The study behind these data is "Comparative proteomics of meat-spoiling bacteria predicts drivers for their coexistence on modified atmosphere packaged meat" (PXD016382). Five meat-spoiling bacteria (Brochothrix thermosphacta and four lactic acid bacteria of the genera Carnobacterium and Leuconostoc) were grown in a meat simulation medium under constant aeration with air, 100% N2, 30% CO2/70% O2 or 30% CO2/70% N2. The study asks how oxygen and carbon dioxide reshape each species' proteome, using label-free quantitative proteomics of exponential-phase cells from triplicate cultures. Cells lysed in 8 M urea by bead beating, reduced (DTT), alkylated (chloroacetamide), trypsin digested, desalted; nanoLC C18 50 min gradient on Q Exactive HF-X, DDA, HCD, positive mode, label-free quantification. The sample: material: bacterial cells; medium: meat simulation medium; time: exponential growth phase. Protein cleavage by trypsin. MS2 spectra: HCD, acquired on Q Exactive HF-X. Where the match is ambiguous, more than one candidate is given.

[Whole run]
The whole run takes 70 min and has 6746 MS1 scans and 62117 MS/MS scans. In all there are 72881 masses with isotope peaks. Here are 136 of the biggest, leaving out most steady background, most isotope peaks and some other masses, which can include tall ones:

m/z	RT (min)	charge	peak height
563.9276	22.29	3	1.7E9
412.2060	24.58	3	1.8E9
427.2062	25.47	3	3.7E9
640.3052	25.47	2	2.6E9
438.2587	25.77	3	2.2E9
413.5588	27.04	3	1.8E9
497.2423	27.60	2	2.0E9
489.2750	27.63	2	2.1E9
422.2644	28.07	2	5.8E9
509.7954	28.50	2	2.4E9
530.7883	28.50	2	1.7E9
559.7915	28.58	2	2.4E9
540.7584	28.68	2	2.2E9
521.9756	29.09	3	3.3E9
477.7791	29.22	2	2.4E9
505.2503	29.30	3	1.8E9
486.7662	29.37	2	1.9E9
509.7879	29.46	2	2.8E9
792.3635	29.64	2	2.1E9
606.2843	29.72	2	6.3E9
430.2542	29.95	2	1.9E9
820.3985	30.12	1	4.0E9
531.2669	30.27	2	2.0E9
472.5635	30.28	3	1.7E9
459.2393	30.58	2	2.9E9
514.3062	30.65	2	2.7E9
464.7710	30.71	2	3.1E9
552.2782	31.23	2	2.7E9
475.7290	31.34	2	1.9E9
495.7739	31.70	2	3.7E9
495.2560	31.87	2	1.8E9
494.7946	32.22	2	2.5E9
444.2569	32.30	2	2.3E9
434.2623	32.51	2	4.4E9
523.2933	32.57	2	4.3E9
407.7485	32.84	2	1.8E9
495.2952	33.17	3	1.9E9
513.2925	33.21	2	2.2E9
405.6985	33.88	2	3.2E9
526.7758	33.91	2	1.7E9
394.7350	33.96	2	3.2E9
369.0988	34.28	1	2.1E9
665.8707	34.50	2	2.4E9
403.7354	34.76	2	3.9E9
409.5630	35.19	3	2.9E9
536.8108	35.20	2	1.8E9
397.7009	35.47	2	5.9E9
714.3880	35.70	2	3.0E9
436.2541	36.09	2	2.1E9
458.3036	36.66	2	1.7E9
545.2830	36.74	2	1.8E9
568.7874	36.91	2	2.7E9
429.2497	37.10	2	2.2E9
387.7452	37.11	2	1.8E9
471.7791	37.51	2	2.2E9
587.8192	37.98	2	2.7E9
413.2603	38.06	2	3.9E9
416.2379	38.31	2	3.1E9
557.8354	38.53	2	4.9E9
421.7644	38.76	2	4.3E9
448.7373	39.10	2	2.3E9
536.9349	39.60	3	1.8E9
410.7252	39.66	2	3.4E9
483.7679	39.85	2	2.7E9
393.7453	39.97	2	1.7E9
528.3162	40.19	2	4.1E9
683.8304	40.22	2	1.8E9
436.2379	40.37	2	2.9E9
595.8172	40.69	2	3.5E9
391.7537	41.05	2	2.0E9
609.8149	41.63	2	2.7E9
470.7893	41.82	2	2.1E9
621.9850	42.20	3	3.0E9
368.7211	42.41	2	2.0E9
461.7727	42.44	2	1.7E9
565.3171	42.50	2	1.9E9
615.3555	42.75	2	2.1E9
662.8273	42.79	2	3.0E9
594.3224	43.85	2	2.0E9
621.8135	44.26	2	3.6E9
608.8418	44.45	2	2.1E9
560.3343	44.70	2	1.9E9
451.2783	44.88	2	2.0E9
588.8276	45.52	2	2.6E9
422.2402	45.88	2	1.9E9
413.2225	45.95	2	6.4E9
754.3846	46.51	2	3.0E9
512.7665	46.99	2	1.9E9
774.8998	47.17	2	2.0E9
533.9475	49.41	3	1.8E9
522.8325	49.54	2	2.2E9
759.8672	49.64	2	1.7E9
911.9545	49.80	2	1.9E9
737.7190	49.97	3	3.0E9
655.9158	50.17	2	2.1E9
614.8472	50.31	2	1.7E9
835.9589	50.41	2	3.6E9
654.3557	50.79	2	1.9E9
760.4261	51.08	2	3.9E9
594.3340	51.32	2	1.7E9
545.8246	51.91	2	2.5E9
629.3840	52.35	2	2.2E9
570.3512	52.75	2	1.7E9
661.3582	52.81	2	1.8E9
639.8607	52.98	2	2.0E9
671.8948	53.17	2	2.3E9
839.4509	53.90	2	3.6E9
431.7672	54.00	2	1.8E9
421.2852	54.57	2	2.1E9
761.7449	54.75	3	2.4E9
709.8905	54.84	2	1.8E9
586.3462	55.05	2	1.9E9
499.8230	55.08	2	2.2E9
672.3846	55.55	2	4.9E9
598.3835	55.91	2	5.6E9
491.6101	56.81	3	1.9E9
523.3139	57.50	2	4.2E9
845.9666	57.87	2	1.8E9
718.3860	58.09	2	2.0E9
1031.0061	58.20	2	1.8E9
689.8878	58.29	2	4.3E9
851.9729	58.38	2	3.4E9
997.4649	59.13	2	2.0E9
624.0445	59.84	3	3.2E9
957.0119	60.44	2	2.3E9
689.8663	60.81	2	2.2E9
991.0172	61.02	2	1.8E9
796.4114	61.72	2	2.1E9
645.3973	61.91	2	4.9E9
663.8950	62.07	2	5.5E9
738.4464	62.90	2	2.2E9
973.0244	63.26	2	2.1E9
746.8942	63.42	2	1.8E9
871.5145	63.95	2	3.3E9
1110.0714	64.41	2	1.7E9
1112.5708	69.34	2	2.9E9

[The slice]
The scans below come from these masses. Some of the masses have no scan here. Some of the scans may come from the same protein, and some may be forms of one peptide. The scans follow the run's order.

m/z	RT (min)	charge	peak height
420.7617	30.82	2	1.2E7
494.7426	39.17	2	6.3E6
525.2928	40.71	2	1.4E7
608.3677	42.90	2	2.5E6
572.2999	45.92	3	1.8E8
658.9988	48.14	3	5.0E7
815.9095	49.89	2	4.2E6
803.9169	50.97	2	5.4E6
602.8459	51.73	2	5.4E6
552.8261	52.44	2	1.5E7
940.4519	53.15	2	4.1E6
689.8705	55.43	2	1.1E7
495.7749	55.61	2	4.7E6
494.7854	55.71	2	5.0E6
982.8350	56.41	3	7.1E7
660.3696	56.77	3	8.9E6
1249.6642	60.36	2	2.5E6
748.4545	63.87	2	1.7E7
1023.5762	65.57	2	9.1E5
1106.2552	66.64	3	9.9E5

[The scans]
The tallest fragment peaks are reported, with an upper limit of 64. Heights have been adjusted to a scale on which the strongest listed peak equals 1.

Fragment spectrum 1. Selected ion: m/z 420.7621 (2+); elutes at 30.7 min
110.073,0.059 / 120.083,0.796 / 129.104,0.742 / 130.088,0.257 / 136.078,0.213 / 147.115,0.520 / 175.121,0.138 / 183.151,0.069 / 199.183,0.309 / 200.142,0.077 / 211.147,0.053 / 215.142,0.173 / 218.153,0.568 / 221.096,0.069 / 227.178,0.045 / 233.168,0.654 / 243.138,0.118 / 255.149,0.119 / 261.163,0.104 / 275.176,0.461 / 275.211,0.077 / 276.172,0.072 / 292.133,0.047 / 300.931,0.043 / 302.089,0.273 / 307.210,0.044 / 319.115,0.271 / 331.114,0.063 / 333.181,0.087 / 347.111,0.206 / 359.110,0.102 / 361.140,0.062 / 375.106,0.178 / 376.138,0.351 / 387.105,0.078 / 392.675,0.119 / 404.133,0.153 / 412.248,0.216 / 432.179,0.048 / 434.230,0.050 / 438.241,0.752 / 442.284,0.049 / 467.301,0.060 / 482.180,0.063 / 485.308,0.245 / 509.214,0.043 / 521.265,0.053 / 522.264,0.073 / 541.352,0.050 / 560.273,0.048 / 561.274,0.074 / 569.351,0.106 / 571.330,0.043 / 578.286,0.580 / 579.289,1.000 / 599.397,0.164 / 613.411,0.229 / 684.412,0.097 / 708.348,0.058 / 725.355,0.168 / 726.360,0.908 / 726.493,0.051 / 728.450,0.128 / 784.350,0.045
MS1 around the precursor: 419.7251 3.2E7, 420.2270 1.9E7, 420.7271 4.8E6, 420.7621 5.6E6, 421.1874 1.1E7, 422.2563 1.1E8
Top candidate: RIEGLPR
Conf.: 90%
From: DNA polymerase III subunit alpha (CKN69_10565, A0A7Z8CY54)
Peak assignments:
175.121 y1
255.149 y2-NH3
276.172 b5-H2O²⁺
412.248 precursor-NH3²⁺
442.284 y4
541.352 a5
569.351 b5
571.330 y5
684.412 y6
Probable second peptide in the scan: IFGSTDAK, charge 2, m/z 419.73; its peaks: y1 147.115, y2 218.153, b2 261.163, y3 333.181, y4 434.230, y5 521.265, y6 578.286, y7 725.355

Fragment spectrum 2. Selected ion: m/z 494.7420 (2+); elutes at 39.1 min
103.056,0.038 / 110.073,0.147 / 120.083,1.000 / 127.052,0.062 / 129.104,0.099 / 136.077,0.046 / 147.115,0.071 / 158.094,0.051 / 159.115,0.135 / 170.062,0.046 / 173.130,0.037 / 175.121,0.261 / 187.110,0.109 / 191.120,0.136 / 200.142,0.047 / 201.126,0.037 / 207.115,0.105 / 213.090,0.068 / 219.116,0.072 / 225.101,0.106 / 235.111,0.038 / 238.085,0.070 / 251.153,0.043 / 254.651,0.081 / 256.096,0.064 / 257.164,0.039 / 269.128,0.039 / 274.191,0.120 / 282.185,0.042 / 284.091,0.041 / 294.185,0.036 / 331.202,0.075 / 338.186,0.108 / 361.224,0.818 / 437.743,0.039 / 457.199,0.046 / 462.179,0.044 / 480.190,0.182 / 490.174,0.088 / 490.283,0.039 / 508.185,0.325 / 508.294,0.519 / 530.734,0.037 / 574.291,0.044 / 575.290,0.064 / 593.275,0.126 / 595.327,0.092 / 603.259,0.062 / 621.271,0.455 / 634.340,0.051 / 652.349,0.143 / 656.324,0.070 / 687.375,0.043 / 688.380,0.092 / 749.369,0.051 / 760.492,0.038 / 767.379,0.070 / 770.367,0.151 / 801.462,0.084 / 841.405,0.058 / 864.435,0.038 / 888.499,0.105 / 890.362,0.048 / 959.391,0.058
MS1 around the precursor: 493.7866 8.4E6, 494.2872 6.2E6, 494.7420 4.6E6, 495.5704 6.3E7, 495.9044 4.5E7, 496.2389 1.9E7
Top candidate: FANYGFNR
Conf.: 99%
From: DNA polymerase III subunit alpha (CKN69_10565, A0A7Z8CY54)
Peak assignments:
120.083 imm(F)
136.077 imm(Y)
158.094 y1-NH3
175.121 y1
191.120 a2
219.116 b2
656.324 y5
770.367 y6
841.405 y7

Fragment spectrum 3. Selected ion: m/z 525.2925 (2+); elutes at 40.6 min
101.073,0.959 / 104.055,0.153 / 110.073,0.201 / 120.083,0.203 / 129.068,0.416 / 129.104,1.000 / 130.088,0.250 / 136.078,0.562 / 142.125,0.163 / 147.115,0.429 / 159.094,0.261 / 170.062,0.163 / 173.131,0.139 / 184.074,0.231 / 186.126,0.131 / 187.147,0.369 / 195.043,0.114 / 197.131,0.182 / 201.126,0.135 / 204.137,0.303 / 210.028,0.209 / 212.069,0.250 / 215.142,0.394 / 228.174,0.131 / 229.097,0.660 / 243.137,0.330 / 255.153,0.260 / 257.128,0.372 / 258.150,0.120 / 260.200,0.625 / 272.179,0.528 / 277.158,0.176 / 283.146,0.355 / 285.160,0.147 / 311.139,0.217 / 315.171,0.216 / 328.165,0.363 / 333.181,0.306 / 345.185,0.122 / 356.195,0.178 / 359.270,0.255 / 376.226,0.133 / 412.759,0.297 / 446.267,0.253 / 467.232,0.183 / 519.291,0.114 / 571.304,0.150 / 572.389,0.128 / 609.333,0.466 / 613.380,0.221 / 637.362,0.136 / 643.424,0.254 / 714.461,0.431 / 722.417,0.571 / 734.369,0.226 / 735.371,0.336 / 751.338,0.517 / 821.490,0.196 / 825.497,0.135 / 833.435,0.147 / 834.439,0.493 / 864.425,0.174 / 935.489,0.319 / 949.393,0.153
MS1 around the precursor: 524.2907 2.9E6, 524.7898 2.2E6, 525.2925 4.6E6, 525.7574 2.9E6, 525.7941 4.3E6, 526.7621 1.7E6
Top candidate: NNVLYIEGK
Conf.: 99%
From: DNA polymerase III subunit alpha (CKN69_10565, A0A7Z8CY54)
Peak assignments:
129.104 y1-H2O
130.088 y1-NH3
136.078 imm(Y)
147.115 y1
186.126 y2-H2O
204.137 y2
212.069 b2-NH3
229.097 b2
311.139 b3-NH3
315.171 y3-H2O
328.165 b3
333.181 y3
376.226 int(VLY)
446.267 y4
519.291 int(LYIE)
609.333 y5
722.417 y6
821.490 y7

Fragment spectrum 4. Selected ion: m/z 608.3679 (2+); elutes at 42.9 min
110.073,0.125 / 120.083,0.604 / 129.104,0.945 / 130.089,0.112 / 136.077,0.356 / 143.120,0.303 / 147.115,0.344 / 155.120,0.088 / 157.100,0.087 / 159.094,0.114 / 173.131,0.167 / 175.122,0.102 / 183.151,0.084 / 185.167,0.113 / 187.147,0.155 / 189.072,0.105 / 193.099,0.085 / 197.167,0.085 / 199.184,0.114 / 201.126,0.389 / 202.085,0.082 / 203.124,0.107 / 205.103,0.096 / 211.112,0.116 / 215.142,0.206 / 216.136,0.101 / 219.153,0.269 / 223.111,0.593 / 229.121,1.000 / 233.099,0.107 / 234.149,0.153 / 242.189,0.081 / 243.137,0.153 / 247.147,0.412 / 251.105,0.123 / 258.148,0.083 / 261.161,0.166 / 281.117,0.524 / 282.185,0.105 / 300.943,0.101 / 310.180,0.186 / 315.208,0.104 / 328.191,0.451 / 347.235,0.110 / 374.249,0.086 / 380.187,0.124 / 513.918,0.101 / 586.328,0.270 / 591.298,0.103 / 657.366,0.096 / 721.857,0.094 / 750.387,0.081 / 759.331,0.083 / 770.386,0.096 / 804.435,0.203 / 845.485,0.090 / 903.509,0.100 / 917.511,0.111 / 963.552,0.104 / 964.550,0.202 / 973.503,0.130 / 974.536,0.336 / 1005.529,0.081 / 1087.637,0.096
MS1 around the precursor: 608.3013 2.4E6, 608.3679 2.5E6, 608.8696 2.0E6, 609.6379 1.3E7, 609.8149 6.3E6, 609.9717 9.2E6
Top candidate: KIAVFAPDINK
Conf.: 99%
From: DNA polymerase III subunit alpha (CKN69_10565, A0A7Z8CY54)
Peak assignments:
120.083 imm(F)
129.104 y1-H2O
130.089 y1-NH3
147.115 y1
242.189 b2
261.161 y2
374.249 y3
586.328 y5
657.366 y6
804.435 y7
903.509 y8
974.536 y9
1087.637 y10

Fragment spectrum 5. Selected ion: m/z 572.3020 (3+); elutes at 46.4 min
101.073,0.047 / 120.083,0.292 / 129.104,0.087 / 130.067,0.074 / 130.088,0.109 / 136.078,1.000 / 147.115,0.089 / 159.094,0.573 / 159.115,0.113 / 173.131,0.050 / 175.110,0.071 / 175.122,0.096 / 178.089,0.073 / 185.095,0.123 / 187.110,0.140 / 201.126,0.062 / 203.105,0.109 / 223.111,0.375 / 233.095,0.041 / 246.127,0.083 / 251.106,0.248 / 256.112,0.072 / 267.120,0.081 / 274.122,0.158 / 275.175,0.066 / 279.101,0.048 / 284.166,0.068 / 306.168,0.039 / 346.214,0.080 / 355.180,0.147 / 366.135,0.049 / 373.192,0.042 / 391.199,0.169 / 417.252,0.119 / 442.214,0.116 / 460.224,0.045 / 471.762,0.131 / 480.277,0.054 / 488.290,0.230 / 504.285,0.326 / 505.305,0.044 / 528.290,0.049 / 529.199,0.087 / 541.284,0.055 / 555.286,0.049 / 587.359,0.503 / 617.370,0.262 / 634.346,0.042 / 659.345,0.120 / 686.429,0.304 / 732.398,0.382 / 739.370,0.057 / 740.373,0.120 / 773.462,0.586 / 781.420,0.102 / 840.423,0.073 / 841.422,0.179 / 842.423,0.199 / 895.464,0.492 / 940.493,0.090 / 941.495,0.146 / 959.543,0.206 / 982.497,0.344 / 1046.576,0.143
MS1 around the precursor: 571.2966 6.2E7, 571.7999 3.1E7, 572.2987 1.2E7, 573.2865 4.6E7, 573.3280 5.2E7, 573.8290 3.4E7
Top candidate: KADTSGVFQFESTGIK
Conf.: 90%
From: DNA polymerase III subunit alpha (CKN69_10565, A0A7Z8CY54)
Peak assignments:
101.073 imm(Q)
120.083 imm(F)
129.104 y1-H2O
130.088 y1-NH3
147.115 y1
159.115 y3²⁺
201.126 y4-NH3²⁺
505.305 y5
634.346 y6
659.345 b7
781.420 y7

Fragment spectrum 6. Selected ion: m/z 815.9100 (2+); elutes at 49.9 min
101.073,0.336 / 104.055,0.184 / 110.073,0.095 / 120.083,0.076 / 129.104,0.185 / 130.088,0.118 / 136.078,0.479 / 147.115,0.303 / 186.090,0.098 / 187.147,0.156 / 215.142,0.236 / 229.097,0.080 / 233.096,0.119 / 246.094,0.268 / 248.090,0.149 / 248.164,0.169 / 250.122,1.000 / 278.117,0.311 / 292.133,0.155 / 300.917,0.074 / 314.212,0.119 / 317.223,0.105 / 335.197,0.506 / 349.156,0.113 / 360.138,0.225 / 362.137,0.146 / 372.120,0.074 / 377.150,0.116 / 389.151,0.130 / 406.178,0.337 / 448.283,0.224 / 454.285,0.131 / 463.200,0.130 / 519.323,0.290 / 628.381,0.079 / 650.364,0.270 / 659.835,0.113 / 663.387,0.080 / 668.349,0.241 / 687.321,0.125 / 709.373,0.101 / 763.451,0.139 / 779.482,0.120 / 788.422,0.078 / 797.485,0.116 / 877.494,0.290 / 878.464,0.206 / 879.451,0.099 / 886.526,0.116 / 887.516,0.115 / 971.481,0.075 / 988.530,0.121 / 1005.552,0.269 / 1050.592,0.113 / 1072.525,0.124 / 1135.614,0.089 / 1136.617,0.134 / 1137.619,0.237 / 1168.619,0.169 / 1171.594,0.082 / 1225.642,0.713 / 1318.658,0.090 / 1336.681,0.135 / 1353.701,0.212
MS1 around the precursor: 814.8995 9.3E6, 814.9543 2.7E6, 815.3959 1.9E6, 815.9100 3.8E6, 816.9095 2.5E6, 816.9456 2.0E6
Top candidate: NYQGYQNLMALSTK
Conf.: 99%
From: DNA polymerase III subunit alpha (CKN69_10565, A0A7Z8CY54)
Peak assignments:
101.073 imm(Q)
104.055 imm(M)
129.104 y1-H2O
130.088 y1-NH3
136.078 imm(Y)
147.115 y1
186.090 int(QG)
248.164 y2
250.122 a2
278.117 b2
292.133 int(YQ)
335.197 y3
349.156 int(YQG)
389.151 b3-NH3
406.178 b3
448.283 y4
463.200 b4
519.323 y5
650.364 y6
668.349 y12-H2O²⁺
763.451 y7
877.494 y8
988.530 y9-NH3
1005.552 y9
1168.619 y10
1225.642 y11
1336.681 y12-NH3
1353.701 y12
Probable second peptide in the scan: TIVFVTHDMQEALK, charge 2, m/z 816.44; its peaks: b2 215.142, b3 314.212, y8 971.481, y9 1072.525, y10 1171.594, y11 1318.658

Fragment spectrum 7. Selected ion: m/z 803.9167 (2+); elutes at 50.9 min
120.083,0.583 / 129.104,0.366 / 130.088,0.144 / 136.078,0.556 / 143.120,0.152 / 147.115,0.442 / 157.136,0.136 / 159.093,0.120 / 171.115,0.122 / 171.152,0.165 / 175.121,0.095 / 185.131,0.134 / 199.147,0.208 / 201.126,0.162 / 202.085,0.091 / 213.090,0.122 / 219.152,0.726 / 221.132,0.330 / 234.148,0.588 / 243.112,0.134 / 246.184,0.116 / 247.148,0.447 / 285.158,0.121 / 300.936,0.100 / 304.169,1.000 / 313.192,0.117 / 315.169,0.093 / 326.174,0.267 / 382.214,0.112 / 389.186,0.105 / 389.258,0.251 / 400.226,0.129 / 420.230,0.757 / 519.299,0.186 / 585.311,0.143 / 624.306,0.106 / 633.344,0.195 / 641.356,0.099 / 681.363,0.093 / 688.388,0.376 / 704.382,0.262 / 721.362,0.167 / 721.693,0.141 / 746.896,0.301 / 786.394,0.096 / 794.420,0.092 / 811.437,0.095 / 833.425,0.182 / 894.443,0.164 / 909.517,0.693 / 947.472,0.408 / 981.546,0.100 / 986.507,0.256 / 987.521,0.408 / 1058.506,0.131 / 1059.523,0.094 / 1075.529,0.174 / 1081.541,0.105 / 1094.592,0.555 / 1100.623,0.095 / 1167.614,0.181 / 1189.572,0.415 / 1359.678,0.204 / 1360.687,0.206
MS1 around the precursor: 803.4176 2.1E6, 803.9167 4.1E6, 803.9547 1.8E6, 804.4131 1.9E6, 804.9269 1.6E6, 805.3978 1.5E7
Top candidate: VFGLNQNEANVWSK with an M+1 precursor
Conf.: 99%
From: DNA polymerase III subunit alpha (CKN69_10565, A0A7Z8CY54)
Peak assignments:
120.083 imm(F)
129.104 y1-H2O
130.088 y1-NH3
143.120 int(GL-CO)
147.115 y1
159.093 imm(W)
171.115 int(GL)
219.152 a2
234.148 y2
243.112 int(NQ)
247.148 b2
285.158 int(GLN)
304.169 b3
420.230 y3
519.299 y4
633.344 y5
704.382 y6
833.425 y7
947.472 y8
1058.506 y9-NH3
1075.529 y9
1189.572 y10
1359.678 y12
1360.687 y12 isotope

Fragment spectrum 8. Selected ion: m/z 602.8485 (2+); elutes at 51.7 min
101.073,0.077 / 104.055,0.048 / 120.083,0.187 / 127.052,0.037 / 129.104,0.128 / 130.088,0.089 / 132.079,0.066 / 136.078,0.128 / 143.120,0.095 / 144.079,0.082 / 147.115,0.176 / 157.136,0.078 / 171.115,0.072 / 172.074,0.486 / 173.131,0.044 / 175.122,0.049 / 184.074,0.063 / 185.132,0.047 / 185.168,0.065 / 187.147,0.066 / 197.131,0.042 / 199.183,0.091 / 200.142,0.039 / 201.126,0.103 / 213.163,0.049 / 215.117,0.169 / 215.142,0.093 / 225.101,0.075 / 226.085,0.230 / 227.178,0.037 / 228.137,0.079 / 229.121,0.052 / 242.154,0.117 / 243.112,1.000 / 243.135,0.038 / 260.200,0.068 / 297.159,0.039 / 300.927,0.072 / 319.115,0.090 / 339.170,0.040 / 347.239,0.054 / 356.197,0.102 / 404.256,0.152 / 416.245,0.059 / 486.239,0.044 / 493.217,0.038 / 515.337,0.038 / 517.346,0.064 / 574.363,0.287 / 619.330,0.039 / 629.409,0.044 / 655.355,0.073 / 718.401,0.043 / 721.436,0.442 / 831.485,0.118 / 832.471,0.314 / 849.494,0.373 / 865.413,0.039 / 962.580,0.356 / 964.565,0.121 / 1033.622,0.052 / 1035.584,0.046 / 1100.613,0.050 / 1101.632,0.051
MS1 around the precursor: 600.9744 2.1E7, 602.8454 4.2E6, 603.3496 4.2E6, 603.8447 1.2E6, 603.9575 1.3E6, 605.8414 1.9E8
Top candidate: NGAIQFGLGSIK
Conf.: 99%
From: DNA polymerase III subunit alpha (CKN69_10565, A0A7Z8CY54)
Peak assignments:
101.073 imm(Q)
120.083 imm(F)
129.104 y1-H2O
130.088 y1-NH3
143.120 int(GL-CO)
144.079 a2
147.115 y1
157.136 int(AI-CO)
171.115 int(GL)
172.074 b2
173.131 int(SI-CO)
185.132 int(AI)
201.126 int(SI)
215.117 a3
225.101 b3-H2O
226.085 b3-NH3
228.137 int(GLG)
242.154 int(IQ)
243.112 b3
260.200 y2
339.170 b4-NH3
356.197 b4
404.256 y4
416.245 y8-H2O²⁺
517.346 y5
574.363 y6
721.436 y7
831.485 y8-H2O
832.471 y8-NH3
849.494 y8
962.580 y9
1033.622 y10

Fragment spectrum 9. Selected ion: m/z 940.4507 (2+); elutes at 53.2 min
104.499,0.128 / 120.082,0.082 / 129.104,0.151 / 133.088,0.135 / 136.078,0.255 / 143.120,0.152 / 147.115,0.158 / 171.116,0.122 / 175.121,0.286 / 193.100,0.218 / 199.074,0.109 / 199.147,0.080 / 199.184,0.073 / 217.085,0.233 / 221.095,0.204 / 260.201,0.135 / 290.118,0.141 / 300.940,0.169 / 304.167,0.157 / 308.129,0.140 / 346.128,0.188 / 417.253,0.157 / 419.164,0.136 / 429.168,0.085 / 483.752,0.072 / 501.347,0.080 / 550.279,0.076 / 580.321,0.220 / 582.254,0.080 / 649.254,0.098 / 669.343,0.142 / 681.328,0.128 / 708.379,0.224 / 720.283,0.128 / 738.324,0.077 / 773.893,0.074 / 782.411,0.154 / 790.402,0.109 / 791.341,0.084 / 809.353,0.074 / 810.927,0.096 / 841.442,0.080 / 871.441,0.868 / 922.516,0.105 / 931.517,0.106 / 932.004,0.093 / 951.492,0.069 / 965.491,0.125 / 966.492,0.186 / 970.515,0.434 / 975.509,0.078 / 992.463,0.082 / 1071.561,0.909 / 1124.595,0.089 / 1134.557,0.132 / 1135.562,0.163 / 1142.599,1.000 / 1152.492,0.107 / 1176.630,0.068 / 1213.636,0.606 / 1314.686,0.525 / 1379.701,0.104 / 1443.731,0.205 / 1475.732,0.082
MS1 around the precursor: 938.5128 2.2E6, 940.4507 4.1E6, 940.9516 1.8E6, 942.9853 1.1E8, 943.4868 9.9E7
Top candidate: GYSEETAATVYQYIER
Conf.: 99%
From: DNA polymerase III subunit alpha (CKN69_10565, A0A7Z8CY54)
Peak assignments:
136.078 imm(Y)
175.121 y1
193.100 a2
199.074 int(SE-H2O)
217.085 int(SE)
221.095 b2
290.118 b3-H2O
304.167 y2
308.129 b3
346.128 int(SEE)
417.253 y3
419.164 b4-H2O
580.321 y4
649.254 b6-H2O
708.379 y5
871.441 y6
970.515 y7
1071.561 y8
1124.595 y9-H2O
1142.599 y9
1213.636 y10
1314.686 y11
1443.731 y12

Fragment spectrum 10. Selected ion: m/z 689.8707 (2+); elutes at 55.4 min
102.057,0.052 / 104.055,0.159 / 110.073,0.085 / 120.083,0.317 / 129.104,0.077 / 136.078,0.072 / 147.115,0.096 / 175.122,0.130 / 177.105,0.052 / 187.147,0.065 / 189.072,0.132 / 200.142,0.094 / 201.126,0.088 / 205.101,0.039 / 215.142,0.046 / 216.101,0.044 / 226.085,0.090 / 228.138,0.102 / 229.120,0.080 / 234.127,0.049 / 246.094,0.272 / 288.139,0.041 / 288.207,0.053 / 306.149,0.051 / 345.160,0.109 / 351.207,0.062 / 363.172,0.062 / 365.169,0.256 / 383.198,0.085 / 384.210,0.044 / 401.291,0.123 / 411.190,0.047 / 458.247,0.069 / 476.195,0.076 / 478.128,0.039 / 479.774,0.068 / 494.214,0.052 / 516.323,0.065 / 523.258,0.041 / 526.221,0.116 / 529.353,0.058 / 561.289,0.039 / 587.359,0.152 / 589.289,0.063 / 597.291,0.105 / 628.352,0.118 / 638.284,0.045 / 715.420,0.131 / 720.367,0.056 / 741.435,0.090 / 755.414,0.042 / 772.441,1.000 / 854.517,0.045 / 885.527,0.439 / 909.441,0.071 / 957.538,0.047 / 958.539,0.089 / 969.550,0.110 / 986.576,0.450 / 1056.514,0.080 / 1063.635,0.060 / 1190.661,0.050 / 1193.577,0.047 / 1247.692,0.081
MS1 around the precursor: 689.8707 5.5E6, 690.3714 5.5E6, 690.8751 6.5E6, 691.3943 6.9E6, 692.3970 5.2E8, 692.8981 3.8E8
Top candidate: MGGFTLGQADILR
Conf.: 99%
From: DNA polymerase III subunit alpha (CKN69_10565, A0A7Z8CY54)
Peak assignments:
104.055 imm(M)
120.083 imm(F)
175.122 y1
177.105 int(GF-CO)
187.147 int(TL-CO)
189.072 b2
201.126 int(DI-CO)
205.101 int(GF)
215.142 int(TL)
229.120 int(DI)
246.094 b3
288.139 int(GFT-H2O)
288.207 y2
306.149 int(GFT)
363.172 int(GGFT)
401.291 y3
494.214 b5
516.323 y4
587.359 y5
589.289 b6-H2O
715.420 y6
755.414 y7-NH3
772.441 y7
885.527 y8
969.550 y9-NH3
986.576 y9
1190.661 y11
1247.692 y12

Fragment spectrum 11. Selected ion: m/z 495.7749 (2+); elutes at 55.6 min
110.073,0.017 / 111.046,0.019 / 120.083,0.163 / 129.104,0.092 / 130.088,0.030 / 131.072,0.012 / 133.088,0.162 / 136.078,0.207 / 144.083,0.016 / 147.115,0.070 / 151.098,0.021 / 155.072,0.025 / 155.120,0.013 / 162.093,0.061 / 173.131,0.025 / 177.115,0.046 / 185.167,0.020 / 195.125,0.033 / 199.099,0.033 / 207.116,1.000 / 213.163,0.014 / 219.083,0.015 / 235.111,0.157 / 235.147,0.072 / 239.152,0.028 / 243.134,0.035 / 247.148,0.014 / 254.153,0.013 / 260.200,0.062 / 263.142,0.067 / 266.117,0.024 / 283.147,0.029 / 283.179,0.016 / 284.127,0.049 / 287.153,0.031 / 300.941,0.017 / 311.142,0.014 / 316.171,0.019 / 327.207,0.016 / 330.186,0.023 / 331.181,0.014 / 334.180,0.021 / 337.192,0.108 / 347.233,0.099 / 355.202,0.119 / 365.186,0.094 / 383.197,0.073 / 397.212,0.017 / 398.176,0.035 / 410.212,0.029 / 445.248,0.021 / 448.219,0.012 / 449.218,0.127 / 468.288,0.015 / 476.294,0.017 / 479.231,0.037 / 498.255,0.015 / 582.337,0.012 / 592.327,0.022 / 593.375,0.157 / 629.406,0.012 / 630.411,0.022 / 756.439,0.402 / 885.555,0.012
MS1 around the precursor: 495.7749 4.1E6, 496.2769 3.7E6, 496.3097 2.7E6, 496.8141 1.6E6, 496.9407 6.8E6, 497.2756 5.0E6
Top candidate: SFYVFSLK
Conf.: 99%
From: DNA polymerase III subunit alpha (CKN69_10565, A0A7Z8CY54)
Peak assignments:
120.083 imm(F)
129.104 y1-H2O
130.088 y1-NH3
136.078 imm(Y)
147.115 y1
207.116 a2
235.111 b2
235.147 int(YV-CO)
247.148 int(VF)
260.200 y2
263.142 int(YV)
283.147 int(FY-CO)
311.142 int(FY)
316.171 int(VFS-H2O)
334.180 int(VFS)
347.233 y3
398.176 b3
410.212 int(FYV)
476.294 y4-H2O
479.231 b4-H2O
593.375 y5
756.439 y6

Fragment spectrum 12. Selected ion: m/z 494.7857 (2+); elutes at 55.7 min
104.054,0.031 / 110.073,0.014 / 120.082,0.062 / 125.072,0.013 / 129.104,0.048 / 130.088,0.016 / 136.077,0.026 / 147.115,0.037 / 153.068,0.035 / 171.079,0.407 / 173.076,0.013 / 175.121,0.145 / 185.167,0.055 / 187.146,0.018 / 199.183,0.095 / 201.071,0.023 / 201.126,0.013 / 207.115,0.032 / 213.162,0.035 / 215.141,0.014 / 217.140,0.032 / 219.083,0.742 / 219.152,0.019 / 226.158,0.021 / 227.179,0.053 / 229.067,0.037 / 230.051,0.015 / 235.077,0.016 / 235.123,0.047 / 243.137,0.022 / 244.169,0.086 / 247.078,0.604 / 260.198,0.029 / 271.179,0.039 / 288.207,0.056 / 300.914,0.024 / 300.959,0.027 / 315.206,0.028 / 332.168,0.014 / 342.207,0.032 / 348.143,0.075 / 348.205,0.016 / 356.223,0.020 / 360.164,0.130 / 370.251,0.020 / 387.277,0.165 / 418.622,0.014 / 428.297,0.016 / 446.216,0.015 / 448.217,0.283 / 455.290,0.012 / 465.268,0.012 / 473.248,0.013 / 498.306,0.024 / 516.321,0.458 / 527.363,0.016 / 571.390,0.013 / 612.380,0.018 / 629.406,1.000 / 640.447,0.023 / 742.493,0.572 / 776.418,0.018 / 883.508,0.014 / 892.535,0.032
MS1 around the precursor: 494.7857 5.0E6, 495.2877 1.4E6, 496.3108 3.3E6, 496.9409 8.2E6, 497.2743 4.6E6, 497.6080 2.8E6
Top candidate: DMILEVIR
Conf.: 99%
From: DNA polymerase III subunit alpha (CKN69_10565, A0A7Z8CY54)
Peak assignments:
104.054 imm(M)
175.121 y1
185.167 int(VI-CO)
199.183 int(IL-CO)
213.162 int(VI)
215.141 int(LE-CO)
219.083 a2
227.179 int(IL)
229.067 b2-H2O
243.137 int(LE)
247.078 b2
271.179 y2-NH3
288.207 y2
315.206 y5²⁺
332.168 a3
342.207 int(LEV)
356.223 int(ILE)
360.164 b3
370.251 y3-NH3
387.277 y3
455.290 int(ILEV)
473.248 b4
498.306 y4-H2O
516.321 y4
612.380 y5-NH3
629.406 y5
742.493 y6

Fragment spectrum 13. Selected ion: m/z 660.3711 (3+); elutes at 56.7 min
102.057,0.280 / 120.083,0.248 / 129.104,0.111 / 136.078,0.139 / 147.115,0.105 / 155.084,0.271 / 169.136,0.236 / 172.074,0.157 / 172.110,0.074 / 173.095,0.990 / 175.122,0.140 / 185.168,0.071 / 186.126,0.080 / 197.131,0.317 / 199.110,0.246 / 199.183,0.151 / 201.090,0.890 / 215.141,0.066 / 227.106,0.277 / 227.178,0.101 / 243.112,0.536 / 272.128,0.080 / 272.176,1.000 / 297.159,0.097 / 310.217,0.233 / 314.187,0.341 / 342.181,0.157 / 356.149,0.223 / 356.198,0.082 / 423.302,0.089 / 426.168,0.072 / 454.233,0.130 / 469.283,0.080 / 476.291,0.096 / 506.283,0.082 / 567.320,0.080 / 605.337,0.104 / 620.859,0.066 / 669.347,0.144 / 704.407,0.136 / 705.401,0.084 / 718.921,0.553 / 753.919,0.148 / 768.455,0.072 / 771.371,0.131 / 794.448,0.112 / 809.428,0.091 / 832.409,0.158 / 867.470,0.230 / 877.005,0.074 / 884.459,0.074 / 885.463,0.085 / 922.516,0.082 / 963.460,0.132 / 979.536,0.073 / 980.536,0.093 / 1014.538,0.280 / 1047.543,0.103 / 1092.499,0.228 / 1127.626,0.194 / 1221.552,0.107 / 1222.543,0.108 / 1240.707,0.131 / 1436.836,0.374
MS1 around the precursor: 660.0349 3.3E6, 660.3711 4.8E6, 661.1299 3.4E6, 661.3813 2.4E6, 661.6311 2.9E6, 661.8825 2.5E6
Top candidate: AEAGNVPVILFYVESNKK with an M+1 precursor
Conf.: 98%
From: DNA polymerase III subunit alpha (CKN69_10565, A0A7Z8CY54)
Peak assignments:
102.057 imm(E)
120.083 imm(F)
129.104 y1-H2O
136.078 imm(Y)
147.115 y1
173.095 a2
201.090 b2
243.112 int(AGN)
272.128 b3
310.217 int(PVI)
342.181 int(AGNV)
423.302 int(PVIL)
426.168 b5-NH3
476.291 y4
605.337 y5
620.859 y10²⁺
704.407 y6
718.921 y12²⁺
768.455 y13²⁺
867.470 y7
1014.538 y8
1127.626 y9
1240.707 y10
1436.836 y12

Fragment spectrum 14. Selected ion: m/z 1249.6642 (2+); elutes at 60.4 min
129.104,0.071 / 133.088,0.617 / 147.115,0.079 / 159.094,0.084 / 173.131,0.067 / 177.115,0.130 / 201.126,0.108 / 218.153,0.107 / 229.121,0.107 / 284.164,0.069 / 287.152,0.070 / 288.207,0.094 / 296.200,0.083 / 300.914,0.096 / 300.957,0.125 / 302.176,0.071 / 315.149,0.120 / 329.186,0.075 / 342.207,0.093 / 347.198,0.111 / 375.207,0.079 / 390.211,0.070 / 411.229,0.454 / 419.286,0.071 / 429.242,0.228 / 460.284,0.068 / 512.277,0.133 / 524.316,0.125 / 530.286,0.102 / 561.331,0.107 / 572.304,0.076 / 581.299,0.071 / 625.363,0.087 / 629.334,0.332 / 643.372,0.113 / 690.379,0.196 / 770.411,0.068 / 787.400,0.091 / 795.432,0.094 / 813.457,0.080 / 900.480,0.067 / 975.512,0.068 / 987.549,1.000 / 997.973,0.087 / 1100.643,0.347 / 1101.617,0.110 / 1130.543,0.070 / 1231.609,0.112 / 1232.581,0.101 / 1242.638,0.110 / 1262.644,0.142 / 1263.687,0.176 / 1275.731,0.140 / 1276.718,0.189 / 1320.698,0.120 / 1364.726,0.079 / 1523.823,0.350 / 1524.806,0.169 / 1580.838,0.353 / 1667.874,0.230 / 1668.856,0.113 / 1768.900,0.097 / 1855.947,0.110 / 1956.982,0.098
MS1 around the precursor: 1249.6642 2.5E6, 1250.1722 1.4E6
Top candidate: LDLSITSTSGPYYLPTVETIEAK
Conf.: 99%
From: DNA polymerase III subunit alpha (CKN69_10565, A0A7Z8CY54)
Peak assignments:
129.104 y1-H2O
147.115 y1
201.126 a2
218.153 y2
229.121 b2
284.164 int(SIT-H2O)
302.176 int(SIT)
329.186 y3-H2O
342.207 b3
347.198 y3
411.229 b4-H2O
429.242 b4
460.284 y4
524.316 b5-H2O
561.331 y5
625.363 b6-H2O
643.372 b6
690.379 y6
813.457 b8-H2O
900.480 b9-H2O
975.512 b10
987.549 y9
1100.643 y10
1263.687 y11
1523.823 y13
1580.838 y14
1667.874 y15
1855.947 y17

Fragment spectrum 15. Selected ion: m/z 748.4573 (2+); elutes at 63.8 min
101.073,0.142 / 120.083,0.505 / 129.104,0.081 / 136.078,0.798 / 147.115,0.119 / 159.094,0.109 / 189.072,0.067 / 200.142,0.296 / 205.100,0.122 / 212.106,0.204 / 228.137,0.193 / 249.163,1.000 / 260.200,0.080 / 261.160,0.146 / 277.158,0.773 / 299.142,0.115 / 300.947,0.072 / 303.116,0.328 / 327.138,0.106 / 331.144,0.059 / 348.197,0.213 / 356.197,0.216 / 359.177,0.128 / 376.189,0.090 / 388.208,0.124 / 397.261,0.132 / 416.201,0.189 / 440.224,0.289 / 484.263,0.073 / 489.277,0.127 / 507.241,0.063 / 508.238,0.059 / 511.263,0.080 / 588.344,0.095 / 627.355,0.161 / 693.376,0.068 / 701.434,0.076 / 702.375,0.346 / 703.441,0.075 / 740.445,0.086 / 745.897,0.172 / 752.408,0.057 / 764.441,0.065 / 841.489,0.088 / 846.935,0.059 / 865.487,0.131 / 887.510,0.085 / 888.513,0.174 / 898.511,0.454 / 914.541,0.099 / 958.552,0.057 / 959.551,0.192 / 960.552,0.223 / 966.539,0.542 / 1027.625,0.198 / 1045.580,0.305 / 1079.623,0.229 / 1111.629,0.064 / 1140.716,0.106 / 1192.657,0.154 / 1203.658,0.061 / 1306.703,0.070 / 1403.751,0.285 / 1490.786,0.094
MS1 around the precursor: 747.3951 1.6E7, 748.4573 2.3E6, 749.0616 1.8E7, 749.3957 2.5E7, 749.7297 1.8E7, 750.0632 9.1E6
Top candidate: NLQILDNAIQLIK
Conf.: 90%
From: DNA polymerase III subunit alpha (CKN69_10565, A0A7Z8CY54)
Peak assignments:
101.073 imm(Q)
129.104 y1-H2O
147.115 y1
200.142 a2
228.137 b2
260.200 y2
356.197 b3
914.541 y8
1027.625 y9
1140.716 y10
Probable second peptide in the scan: IYYLAMSPNFFGTITEHLK, charge 3, m/z 749.06; its peaks: b2 277.158, y3 397.261, b3 440.224, y5 627.355, y7 841.489, y8 898.511, y9 1045.580, y10 1192.657, y11 1306.703, y12 1403.751, y13 1490.786

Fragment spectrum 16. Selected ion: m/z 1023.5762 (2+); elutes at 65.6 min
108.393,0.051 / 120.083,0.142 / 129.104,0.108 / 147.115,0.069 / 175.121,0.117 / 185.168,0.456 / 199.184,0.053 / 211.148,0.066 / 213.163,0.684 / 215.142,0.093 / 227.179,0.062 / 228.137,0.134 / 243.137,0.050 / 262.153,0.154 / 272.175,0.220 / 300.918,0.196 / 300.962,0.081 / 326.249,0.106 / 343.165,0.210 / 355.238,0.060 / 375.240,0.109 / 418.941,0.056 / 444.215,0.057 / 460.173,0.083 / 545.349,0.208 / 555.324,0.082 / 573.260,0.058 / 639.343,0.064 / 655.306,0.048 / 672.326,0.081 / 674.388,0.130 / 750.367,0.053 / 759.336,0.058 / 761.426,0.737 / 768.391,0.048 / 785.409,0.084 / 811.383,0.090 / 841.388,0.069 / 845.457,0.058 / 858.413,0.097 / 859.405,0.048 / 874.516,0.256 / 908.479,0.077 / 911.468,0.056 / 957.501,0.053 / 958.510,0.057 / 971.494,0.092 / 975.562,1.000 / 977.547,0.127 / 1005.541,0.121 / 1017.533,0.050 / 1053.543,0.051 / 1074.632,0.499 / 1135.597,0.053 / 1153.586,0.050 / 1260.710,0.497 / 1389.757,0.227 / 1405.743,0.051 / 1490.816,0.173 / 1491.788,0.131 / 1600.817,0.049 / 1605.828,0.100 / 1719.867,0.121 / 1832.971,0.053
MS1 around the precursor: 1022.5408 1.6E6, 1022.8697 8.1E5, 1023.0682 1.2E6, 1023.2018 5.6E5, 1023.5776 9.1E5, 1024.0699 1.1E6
Top candidate: IVLNDTEWVTISEGLLSR with an M+1 precursor
Conf.: 90%
From: DNA polymerase III subunit alpha (CKN69_10565, A0A7Z8CY54)
Peak assignments:
175.121 y1
185.168 a2
199.184 int(LL-CO)
213.163 b2
215.142 int(TI)
227.179 int(LL)
228.137 int(LN)
262.153 y2
326.249 b3
343.165 int(LND)
375.240 y3
444.215 int(LNDT)
460.173 int(NDTE)
545.349 y5
555.324 b5
639.343 b6-NH3
674.388 y6
761.426 y7
768.391 b7-NH3
785.409 b7
874.516 y8
908.479 y16-NH3²⁺
971.494 b8
975.562 y9
1053.543 b9-NH3
1074.632 y10
1260.710 y11
1389.757 y12
1490.816 y13
1605.828 y14
1719.867 y15
1832.971 y16

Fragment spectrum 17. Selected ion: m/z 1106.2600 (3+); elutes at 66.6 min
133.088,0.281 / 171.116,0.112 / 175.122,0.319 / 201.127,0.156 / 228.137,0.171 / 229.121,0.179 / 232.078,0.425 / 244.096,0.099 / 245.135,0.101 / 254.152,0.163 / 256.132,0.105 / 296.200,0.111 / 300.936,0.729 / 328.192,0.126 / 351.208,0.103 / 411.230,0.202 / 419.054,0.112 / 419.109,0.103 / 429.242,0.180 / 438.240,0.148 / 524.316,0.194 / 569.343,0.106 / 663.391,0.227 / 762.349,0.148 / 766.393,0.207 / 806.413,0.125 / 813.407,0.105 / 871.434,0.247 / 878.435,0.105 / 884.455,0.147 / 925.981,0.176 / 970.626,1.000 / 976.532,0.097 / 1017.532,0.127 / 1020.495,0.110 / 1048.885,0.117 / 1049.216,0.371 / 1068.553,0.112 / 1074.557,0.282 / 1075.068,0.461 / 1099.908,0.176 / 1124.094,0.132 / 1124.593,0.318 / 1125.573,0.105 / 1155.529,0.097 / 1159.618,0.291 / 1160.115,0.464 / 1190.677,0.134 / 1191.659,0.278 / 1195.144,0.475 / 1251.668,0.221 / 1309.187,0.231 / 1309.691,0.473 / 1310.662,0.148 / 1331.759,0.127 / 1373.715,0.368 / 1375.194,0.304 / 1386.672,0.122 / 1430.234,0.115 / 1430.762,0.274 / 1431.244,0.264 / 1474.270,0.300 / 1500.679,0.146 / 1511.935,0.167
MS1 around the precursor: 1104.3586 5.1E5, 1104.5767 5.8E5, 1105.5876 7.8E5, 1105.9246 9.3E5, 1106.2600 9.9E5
Top candidate: LGPTSLEDIAAVNALYRPGPMEQIDLFIDR with an M+2 precursor
Conf.: 90%
From: DNA polymerase III subunit alpha (CKN69_10565, A0A7Z8CY54)
Peak assignments:
171.116 b2
175.122 y1
256.132 int(GPT)
351.208 b4-H2O
438.240 b5-H2O
569.343 b6
663.391 y5
813.407 b8
884.455 b17-NH3²⁺
1017.532 y17²⁺
1048.885 y28³⁺
1049.216 y28³⁺ isotope
1068.553 b11
1074.557 y18²⁺
1075.068 b21-H2O²⁺
1099.908 precursor-NH3³⁺
1124.094 y19²⁺
1124.593 y19²⁺ isotope
1159.618 y20²⁺
1160.115 y20²⁺ isotope
1195.144 y21²⁺
1251.668 y22²⁺
1309.187 y23²⁺
1309.691 y23²⁺ isotope
1373.715 y24²⁺
1430.234 y25²⁺

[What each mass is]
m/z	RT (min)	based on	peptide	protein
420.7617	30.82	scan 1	RIEGLPR	DNA polymerase III subunit alpha (A0A7Z8CY54)
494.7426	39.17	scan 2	FANYGFNR	DNA polymerase III subunit alpha (A0A7Z8CY54)
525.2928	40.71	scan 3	NNVLYIEGK	DNA polymerase III subunit alpha (A0A7Z8CY54)
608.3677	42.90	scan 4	KIAVFAPDINK	DNA polymerase III subunit alpha (A0A7Z8CY54)
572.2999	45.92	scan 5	KADTSGVFQFESTGIK	DNA polymerase III subunit alpha (A0A7Z8CY54)
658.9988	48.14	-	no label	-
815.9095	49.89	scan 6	NYQGYQNLMALSTK	DNA polymerase III subunit alpha (A0A7Z8CY54)
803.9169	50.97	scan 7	VFGLNQNEANVWSK with an M+1 precursor	DNA polymerase III subunit alpha (A0A7Z8CY54)
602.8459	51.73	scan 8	NGAIQFGLGSIK	DNA polymerase III subunit alpha (A0A7Z8CY54)
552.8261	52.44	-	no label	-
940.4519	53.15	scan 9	GYSEETAATVYQYIER	DNA polymerase III subunit alpha (A0A7Z8CY54)
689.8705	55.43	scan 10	MGGFTLGQADILR	DNA polymerase III subunit alpha (A0A7Z8CY54)
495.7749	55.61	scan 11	SFYVFSLK	DNA polymerase III subunit alpha (A0A7Z8CY54)
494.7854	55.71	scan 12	DMILEVIR	DNA polymerase III subunit alpha (A0A7Z8CY54)
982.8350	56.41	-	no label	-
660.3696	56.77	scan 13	AEAGNVPVILFYVESNKK with an M+1 precursor	DNA polymerase III subunit alpha (A0A7Z8CY54)
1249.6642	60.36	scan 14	LDLSITSTSGPYYLPTVETIEAK	DNA polymerase III subunit alpha (A0A7Z8CY54)
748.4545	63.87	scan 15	NLQILDNAIQLIK	DNA polymerase III subunit alpha (A0A7Z8CY54)
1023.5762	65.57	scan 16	IVLNDTEWVTISEGLLSR with an M+1 precursor	DNA polymerase III subunit alpha (A0A7Z8CY54)
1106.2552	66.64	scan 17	LGPTSLEDIAAVNALYRPGPMEQIDLFIDR with an M+2 precursor	DNA polymerase III subunit alpha (A0A7Z8CY54)

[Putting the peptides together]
- Scans 1, 2, 3, 4, 5, 6, 7, 8, 9, 10, 11, 12, 13, 14, 15, 16 and 17: 17 peptides of DNA polymerase III subunit alpha (CKN69_10565, A0A7Z8CY54). These scans cover residues 87-100, 218-240, 432-445, 484-490, 544-556, 581-596, 602-631, 669-681, 707-730, 780-810, 815-822, 1000-1008 and 1062-1097 of its 1113 residues.